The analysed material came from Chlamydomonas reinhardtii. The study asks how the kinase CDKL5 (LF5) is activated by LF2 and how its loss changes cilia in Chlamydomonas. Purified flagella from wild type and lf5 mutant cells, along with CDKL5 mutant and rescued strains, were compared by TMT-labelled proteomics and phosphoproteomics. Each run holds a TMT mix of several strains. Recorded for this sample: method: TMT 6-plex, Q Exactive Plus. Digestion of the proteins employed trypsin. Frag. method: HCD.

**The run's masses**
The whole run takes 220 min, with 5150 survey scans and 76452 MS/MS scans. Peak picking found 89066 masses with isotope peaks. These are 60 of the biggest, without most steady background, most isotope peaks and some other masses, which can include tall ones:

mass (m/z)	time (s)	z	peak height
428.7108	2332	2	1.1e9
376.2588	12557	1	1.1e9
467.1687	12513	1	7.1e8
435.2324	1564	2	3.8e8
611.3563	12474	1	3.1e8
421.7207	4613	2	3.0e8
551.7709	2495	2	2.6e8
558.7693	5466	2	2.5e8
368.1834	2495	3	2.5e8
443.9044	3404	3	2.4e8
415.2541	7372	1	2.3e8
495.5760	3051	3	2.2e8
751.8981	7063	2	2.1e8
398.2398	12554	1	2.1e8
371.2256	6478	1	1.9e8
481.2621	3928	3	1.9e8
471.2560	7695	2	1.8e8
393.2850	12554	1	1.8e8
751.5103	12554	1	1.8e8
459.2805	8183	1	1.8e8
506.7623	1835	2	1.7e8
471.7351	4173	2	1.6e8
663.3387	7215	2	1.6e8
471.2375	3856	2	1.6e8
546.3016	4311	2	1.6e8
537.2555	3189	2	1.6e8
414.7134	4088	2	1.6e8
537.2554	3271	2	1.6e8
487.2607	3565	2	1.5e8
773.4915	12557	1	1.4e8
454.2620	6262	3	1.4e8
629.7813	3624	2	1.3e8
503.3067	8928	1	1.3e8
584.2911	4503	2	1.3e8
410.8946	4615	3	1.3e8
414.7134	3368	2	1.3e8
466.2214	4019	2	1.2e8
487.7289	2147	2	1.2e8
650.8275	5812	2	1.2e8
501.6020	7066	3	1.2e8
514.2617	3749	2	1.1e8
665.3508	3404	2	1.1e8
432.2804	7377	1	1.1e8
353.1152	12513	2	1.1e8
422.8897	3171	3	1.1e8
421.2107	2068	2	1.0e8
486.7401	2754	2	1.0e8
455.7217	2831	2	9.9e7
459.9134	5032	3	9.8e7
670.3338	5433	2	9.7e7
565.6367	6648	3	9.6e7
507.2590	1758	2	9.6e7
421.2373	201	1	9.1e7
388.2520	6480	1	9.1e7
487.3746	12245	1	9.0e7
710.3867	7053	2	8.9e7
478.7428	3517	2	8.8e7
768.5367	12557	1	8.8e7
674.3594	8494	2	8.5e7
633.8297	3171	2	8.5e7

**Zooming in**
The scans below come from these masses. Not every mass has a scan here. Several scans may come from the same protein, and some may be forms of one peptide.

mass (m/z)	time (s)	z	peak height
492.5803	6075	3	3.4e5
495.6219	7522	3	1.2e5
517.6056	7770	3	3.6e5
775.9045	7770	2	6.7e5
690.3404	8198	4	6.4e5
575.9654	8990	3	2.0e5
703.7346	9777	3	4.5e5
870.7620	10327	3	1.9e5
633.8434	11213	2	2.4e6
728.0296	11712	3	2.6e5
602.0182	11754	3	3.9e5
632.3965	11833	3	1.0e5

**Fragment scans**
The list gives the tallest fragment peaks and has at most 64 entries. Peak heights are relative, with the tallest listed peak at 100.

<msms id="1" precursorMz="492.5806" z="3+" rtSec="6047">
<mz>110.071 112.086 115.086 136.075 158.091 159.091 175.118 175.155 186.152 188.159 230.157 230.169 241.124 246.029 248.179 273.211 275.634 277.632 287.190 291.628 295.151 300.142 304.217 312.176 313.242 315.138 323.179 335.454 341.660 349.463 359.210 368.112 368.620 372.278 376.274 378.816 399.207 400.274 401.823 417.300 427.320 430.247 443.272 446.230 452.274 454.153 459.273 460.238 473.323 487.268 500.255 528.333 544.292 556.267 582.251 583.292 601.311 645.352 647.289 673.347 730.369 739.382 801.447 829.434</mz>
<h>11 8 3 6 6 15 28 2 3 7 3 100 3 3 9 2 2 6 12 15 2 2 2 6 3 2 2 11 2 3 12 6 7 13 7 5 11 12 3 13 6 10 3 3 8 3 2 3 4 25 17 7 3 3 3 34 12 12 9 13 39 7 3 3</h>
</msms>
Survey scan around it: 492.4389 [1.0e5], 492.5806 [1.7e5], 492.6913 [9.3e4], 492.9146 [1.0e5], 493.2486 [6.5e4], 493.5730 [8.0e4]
Ranking: {"(+229.16)-EAGWGVM(+15.99)TSHR": "very strong"}
Interpreted peaks:
110.071 → H immonium
112.086 → R-NH3 immonium
158.091 → y1-NH3
159.091 → W immonium
175.118 → y1
230.169 → cleaved tag
295.151 → y2-NH3
312.176 → y2
359.210 → b1
399.207 → y3
430.247 → b2
459.273 → a3
487.268 → b3
500.255 → y4
583.292 → y5-CH4SO
645.352 → a4
647.289 → y5
673.347 → b4
730.369 → b5
739.382 → y7-CH4SO
829.434 → b6

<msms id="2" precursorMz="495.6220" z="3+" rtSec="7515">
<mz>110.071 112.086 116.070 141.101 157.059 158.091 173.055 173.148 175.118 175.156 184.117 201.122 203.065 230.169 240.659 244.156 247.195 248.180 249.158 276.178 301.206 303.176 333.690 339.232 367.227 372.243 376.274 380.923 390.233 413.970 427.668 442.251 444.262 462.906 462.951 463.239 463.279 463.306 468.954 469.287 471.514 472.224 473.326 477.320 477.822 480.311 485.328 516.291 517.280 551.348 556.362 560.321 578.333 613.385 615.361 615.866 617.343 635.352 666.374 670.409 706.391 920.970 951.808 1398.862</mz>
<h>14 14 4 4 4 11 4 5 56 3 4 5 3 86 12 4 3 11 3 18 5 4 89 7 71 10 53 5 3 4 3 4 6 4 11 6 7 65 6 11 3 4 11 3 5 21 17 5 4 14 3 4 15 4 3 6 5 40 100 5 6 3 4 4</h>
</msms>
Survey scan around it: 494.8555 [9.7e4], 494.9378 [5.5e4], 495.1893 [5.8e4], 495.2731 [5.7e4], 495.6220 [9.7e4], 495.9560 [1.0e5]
Ranking: {"(+229.16)-HIADLAGN(+0.98)SK(+229.16)": "very strong"}
Interpreted peaks:
110.071 → H immonium
173.055 → internal-GN(+0.98)
184.117 → b1(2+)
203.065 → internal-N(+0.98)S
230.169 → cleaved tag
240.659 → b2(2+)
276.178 → b3(2+)
333.690 → b4(2+)
339.232 → a1
367.227 → b1
376.274 → y1
390.233 → b5(2+)
463.306 → y2
480.311 → b2
551.348 → b3
560.321 → y3-H2O
578.333 → y3
617.343 → y4-H2O
635.352 → y4
666.374 → b4
706.391 → y5

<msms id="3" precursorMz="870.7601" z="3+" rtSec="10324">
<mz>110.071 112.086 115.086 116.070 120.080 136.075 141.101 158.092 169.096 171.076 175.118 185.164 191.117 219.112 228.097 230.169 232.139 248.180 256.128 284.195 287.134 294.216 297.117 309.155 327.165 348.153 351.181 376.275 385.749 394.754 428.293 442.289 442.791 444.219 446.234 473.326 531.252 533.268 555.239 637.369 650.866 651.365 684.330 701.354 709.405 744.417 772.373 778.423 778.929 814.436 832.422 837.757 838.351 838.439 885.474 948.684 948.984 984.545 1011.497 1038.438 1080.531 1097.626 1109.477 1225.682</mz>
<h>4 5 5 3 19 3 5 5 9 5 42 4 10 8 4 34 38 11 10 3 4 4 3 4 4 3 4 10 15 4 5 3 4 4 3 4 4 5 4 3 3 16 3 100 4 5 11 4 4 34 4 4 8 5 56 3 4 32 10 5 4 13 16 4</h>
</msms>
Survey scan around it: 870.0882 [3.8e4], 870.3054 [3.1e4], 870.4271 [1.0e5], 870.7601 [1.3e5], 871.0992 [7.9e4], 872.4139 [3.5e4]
Ranking: {"(+229.16)-K(+229.16)NS(+79.97)INSSEVSSVC(+57.02)FSPDGR with an M+2 precursor": "very weak", "(+229.16)-K(+229.16)NSINSSEVSS(+79.97)VC(+57.02)FSPDGR with an M+2 precursor": "very weak", "(+229.16)-K(+229.16)NSINSSEVS(+79.97)SVC(+57.02)FSPDGR with an M+2 precursor": "very weak", "(+229.16)-K(+229.16)NSINSS(+79.97)EVSSVC(+57.02)FSPDGR with an M+2 precursor": "very weak"}
Localization is not certain.
Interpreted peaks for the leading candidate:
112.086 → R-NH3 immonium
120.080 → F immonium
158.092 → y1-NH3
175.118 → y1
230.169 → cleaved tag
232.139 → y2
294.216 → b1(2+)
385.749 → b3-H3PO4(2+)
442.289 → b4-H3PO4(2+)
442.791 → b4-H3PO4(2+)+i
444.219 → y4
531.252 → y5
650.866 → b8-H3PO4(2+)
651.365 → b8-H3PO4(2+)+i
838.351 → y7

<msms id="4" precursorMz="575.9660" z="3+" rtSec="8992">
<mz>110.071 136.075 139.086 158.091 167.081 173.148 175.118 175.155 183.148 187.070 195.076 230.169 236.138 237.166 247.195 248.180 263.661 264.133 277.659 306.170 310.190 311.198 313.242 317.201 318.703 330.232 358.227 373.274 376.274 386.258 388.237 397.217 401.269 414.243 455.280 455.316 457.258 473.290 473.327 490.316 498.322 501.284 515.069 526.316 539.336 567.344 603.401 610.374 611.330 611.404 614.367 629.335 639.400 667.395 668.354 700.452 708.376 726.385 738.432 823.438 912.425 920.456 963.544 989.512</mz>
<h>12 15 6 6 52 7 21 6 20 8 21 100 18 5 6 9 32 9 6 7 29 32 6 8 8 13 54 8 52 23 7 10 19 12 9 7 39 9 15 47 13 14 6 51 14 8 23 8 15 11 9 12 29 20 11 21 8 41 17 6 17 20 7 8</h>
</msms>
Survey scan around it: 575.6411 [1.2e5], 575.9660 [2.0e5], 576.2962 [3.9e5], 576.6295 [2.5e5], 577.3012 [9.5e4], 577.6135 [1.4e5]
Ranking: {"(+229.16)-QPALPS(+79.97)PPSQPAAR": "very strong"}
Interpreted peaks:
158.091 → y1-NH3
175.118 → y1
230.169 → cleaved tag
330.232 → a1
358.227 → b1
397.217 → y4-NH3
414.243 → y4
455.280 → b2
498.322 → a3
526.316 → b3
611.404 → a4
629.335 → y6
639.400 → b4
708.376 → y7-H2O
726.385 → y7
823.438 → y8
989.512 → y10-H3PO4

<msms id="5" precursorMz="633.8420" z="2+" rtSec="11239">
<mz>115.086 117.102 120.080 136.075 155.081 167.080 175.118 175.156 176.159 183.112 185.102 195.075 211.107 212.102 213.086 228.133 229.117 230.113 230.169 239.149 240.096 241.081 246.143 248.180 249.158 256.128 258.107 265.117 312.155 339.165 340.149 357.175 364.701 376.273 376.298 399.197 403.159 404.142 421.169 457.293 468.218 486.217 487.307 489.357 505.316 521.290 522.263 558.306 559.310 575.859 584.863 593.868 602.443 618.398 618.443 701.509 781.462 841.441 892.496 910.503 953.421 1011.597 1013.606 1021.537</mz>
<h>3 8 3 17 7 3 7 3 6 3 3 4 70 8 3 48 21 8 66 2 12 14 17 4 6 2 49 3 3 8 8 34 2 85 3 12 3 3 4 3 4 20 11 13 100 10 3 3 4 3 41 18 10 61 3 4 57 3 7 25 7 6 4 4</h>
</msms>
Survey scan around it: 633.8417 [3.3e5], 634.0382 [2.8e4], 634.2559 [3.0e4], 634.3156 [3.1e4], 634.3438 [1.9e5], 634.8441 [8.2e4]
Ranking: {"(+42.01)-SVQEYIEK(+229.16)": "very strong"}
Interpreted peaks:
136.075 → Y immonium
211.107 → b2-H2O
228.133 → internal-VQ
229.117 → b2
230.113 → internal-QE-CO
230.169 → cleaved tag
240.096 → internal-QE-H2O
258.107 → internal-QE
339.165 → b3-H2O
340.149 → b3-NH3
357.175 → b3
376.273 → y1
403.159 → internal-QEY-H2O
421.169 → internal-QEY
486.217 → b4
487.307 → y2-H2O
505.316 → y2
618.398 → y3
781.462 → y4
892.496 → y5-H2O
910.503 → y5
1021.537 → y6-NH3

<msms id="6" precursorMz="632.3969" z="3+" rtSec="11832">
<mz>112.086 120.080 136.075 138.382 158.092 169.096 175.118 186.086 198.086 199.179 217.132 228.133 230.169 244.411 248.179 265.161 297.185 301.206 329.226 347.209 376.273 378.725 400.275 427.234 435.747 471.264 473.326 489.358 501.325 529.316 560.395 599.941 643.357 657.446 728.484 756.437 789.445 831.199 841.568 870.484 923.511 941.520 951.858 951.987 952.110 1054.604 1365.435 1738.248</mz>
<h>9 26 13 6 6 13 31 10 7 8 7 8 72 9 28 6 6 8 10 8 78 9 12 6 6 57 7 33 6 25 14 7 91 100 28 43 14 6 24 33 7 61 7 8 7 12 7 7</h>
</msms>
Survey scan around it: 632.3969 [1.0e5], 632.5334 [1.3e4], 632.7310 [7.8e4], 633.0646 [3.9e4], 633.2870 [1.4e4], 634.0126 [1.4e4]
Ranking: {"(+229.16)-AVENINAIIAPALK(+229.16)": "very strong"}
Interpreted peaks:
158.092 → internal-NA-CO
169.096 → internal-AP
186.086 → internal-NA
228.133 → internal-NI
230.169 → cleaved tag
301.206 → b1
329.226 → y4(2+)
376.273 → y1
400.275 → b2
489.358 → y2
501.325 → a3
529.316 → b3
560.395 → y3
643.357 → b4
657.446 → y4
728.484 → y5
756.437 → b5
841.568 → y6
870.484 → b6
923.511 → b7-H2O
941.520 → b7
1054.604 → b8

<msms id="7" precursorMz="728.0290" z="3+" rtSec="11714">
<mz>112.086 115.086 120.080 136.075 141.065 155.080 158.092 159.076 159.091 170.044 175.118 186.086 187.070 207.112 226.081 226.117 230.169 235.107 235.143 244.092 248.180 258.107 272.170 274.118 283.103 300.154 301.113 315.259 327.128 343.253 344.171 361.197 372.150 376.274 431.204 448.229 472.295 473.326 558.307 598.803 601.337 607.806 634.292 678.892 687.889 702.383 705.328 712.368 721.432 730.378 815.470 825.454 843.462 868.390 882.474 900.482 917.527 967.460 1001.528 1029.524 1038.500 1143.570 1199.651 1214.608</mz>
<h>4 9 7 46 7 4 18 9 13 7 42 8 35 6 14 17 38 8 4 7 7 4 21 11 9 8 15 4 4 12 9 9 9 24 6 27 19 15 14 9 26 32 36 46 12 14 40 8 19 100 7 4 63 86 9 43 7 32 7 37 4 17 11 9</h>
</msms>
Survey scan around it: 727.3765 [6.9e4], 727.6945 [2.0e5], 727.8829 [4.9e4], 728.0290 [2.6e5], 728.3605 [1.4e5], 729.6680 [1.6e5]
Ranking: {"(+229.16)-IEEELGENAVYAGESWR with an M+1 precursor": "very strong"}
Interpreted peaks:
112.086 → R-NH3 immonium
136.075 → Y immonium
158.092 → y1-NH3
159.076 → internal-GE-CO
159.091 → W immonium
175.118 → y1
186.086 → internal-NA
187.070 → internal-GE
207.112 → internal-YA-CO
226.081 → internal-EN-H2O
230.169 → cleaved tag
235.107 → internal-YA
244.092 → internal-EN
258.107 → internal-AGE
274.118 → internal-SW
283.103 → internal-GEN-H2O
300.154 → internal-ELG
301.113 → internal-GEN
315.259 → a1
343.253 → b1
344.171 → y2-NH3
361.197 → y2
372.150 → internal-GENA
431.204 → y3-NH3
448.229 → y3
472.295 → b2
601.337 → b3
634.292 → y5
702.383 → a4
705.328 → y6
712.368 → b4-H2O
730.378 → b4
815.470 → a5
825.454 → b5-H2O
843.462 → b5
868.390 → y7
882.474 → b6-H2O
900.482 → b6
967.460 → y8
1001.528 → a7
1029.524 → b7
1038.500 → y9
1143.570 → b8
1214.608 → b9

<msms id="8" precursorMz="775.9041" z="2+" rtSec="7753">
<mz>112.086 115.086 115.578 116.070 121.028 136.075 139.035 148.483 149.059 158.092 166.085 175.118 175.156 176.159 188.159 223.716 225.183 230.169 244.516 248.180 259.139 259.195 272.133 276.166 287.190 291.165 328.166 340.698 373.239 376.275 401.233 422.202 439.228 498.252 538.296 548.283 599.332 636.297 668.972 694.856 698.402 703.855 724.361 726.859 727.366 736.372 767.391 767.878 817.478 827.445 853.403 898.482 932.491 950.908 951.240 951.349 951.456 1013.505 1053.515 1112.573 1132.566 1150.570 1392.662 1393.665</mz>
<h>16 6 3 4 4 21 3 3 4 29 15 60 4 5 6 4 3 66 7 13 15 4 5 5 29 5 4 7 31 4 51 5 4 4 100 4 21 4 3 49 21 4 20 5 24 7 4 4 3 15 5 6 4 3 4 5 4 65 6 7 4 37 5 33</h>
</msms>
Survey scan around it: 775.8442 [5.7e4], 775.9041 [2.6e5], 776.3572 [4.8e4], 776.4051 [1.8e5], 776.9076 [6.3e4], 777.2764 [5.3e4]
Ranking: {"(+229.16)-GNPTVEADVYTR": "very strong"}
Interpreted peaks:
112.086 → R-NH3 immonium
136.075 → Y immonium
158.092 → y1-NH3
175.118 → y1
230.169 → cleaved tag
259.139 → y2-NH3
259.195 → a1
276.166 → y2
287.190 → b1
373.239 → a2
401.233 → b2
422.202 → y3-NH3
439.228 → y3
498.252 → internal-PTVEA
538.296 → y4
599.332 → b4
636.297 → y5-NH3
698.402 → b5
724.361 → y6
767.391 → p-NH3(2+)
827.445 → b6
853.403 → y7
898.482 → b7
1013.505 → b8
1053.515 → y9
1112.573 → b9
1132.566 → y10-H2O
1150.570 → y10

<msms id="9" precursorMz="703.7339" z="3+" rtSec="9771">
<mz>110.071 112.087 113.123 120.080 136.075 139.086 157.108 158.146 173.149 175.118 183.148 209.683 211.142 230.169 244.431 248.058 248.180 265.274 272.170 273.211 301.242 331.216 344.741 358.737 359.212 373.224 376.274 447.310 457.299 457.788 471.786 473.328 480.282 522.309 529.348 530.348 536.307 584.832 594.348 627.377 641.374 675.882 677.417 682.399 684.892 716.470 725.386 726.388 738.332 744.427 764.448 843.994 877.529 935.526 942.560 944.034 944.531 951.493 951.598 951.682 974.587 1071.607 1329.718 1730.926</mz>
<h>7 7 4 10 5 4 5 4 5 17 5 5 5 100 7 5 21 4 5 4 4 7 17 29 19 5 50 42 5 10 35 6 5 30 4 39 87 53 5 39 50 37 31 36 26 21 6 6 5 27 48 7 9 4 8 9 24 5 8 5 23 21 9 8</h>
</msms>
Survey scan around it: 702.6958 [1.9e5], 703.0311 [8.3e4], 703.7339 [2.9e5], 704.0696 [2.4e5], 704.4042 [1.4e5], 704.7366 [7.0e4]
Ranking: {"(+229.16)-EK(+229.16)PEEPLSFM(+15.99)AK(+229.16)": "very strong"}
Interpreted peaks:
120.080 → F immonium
183.148 → internal-PL-CO
211.142 → internal-PL
230.169 → cleaved tag
331.216 → a1
358.737 → b2(2+)
359.212 → b1
376.274 → y1
447.310 → y2
471.786 → b4(2+)
530.348 → y3-CH4SO
536.307 → b5(2+)
584.832 → b6(2+)
594.348 → y3
641.374 → b7(2+)
675.882 → b8-H2O(2+)
677.417 → y4-CH4SO
682.399 → p-CH4SO(3+)
684.892 → b8(2+)
716.470 → b2
764.448 → y5-CH4SO
877.529 → y6-CH4SO
942.560 → b4
974.587 → y7-CH4SO
1071.607 → b5
1329.718 → y10-CH4SO

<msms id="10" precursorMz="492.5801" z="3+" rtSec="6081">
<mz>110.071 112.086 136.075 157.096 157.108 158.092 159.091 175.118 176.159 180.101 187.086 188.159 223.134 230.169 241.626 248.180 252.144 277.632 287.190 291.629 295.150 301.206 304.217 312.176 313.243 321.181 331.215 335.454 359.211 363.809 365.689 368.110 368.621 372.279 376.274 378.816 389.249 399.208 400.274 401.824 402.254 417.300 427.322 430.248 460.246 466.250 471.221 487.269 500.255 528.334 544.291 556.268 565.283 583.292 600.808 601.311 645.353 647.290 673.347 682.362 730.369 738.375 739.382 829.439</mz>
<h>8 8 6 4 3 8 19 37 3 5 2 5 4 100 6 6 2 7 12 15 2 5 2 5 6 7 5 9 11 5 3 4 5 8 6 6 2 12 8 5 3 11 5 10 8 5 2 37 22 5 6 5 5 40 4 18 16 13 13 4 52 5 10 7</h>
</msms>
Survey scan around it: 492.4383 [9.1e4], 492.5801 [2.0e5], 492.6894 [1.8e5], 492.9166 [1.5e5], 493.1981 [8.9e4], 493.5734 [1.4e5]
Same precursor as scan 1. The peaks in common include scan 1's b4, b5, b6, y1, y2, y3, y4 and y5.
Ranking: {"(+229.16)-EAGWGVM(+15.99)TSHR": "very strong"}
Interpreted peaks:
110.071 → H immonium
112.086 → R-NH3 immonium
157.108 → y1-H2O
158.092 → y1-NH3
159.091 → W immonium
175.118 → y1
230.169 → cleaved tag
241.626 → y4-H2O(2+)
295.150 → y2-NH3
312.176 → y2
331.215 → a1
359.211 → b1
399.208 → y3
402.254 → a2
430.248 → b2
487.269 → b3
500.255 → y4
583.292 → y5-CH4SO
645.353 → a4
647.290 → y5
673.347 → b4
682.362 → y6-CH4SO
730.369 → b5
739.382 → y7-CH4SO
829.439 → b6

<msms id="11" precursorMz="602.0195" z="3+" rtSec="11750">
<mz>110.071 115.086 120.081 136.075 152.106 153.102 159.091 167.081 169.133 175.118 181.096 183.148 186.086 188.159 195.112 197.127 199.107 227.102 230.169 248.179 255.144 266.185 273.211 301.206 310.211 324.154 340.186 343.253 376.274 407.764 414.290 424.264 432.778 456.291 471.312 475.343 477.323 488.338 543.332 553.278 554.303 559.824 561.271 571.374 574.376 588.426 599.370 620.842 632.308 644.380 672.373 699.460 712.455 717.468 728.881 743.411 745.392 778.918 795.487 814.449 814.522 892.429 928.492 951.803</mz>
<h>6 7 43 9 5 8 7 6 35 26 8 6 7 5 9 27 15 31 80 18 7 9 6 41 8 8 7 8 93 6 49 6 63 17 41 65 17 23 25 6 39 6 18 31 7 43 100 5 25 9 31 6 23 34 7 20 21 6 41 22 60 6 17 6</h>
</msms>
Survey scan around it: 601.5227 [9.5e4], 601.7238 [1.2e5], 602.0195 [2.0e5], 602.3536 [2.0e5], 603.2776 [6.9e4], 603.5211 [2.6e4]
Ranking: {"(+229.16)-ALGQLT(+79.97)PPEIVK(+229.16)": "very strong"}
Interpreted peaks:
186.086 → internal-GQ
195.112 → internal-PP
199.107 → internal-PE-CO
227.102 → internal-PE
230.169 → cleaved tag
273.211 → a1
301.206 → b1
324.154 → internal-PPE
340.186 → internal-PEI
376.274 → y1
407.764 → y5(2+)
414.290 → b2
456.291 → y6(2+)
471.312 → b3
475.343 → y2
571.374 → a4
588.426 → y3
599.370 → b4
699.460 → y4-H2O
712.455 → b5
717.468 → y4
743.411 → y11-H2O(2+)
795.487 → b6-H3PO4
814.522 → y5

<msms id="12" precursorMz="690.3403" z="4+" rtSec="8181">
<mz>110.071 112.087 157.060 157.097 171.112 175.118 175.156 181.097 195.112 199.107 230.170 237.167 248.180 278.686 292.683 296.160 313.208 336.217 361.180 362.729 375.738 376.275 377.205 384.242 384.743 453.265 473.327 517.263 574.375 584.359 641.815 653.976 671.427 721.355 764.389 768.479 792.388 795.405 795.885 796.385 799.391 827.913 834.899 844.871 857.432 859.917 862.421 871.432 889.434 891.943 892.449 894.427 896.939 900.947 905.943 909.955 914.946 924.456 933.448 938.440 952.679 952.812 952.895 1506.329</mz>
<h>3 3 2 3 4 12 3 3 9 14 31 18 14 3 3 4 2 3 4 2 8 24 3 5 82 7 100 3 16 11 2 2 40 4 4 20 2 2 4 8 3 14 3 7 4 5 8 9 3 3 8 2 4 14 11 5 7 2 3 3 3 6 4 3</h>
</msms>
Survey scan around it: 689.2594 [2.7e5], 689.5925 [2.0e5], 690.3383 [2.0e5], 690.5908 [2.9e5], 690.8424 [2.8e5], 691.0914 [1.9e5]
Ranking: not identified

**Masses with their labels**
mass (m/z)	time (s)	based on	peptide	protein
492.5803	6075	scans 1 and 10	(+229.16)-EAGWGVM(+15.99)TSHR	phosphopyruvate hydratase (A8JH98)
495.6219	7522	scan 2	(+229.16)-HIADLAGN(+0.98)SK(+229.16)	phosphopyruvate hydratase (A8JH98)
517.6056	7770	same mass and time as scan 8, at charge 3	(+229.16)-GNPTVEADVYTR	phosphopyruvate hydratase (A8JH98)
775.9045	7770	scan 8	(+229.16)-GNPTVEADVYTR	phosphopyruvate hydratase (A8JH98)
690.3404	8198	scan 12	unlabelled	-
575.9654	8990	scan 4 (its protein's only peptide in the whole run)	(+229.16)-QPALPS(+79.97)PPSQPAAR	Uncharacterized protein (A0A2K3DGQ3) (rests on one peptide)
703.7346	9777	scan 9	(+229.16)-EK(+229.16)PEEPLSFM(+15.99)AK(+229.16)	phosphopyruvate hydratase (A8JH98)
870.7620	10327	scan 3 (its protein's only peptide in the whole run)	(+229.16)-K(+229.16)NS(+79.97)INSSEVSSVC(+57.02)FSPDGR with an M+2 precursor (only a guess)	Uncharacterized protein (A0A2K3DGQ3), if the peptide is right (rests on one peptide)
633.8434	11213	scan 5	(+42.01)-SVQEYIEK(+229.16)	phosphopyruvate hydratase (A8JH98)
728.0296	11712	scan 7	(+229.16)-IEEELGENAVYAGESWR with an M+1 precursor	phosphopyruvate hydratase (A8JH98)
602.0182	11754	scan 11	(+229.16)-ALGQLT(+79.97)PPEIVK(+229.16)	phosphopyruvate hydratase (A8JH98)
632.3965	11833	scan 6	(+229.16)-AVENINAIIAPALK(+229.16)	phosphopyruvate hydratase (A8JH98)

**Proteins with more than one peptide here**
- Scans 1, 2, 5, 6, 7, 8, 9, 10 and 11: 8 peptides of phosphopyruvate hydratase (CHLRE_12g513200v5, A8JH98). These scans cover residues 2-9, 26-49, 60-71, 109-122, 175-184, 406-416 and 457-473 of its 477 residues.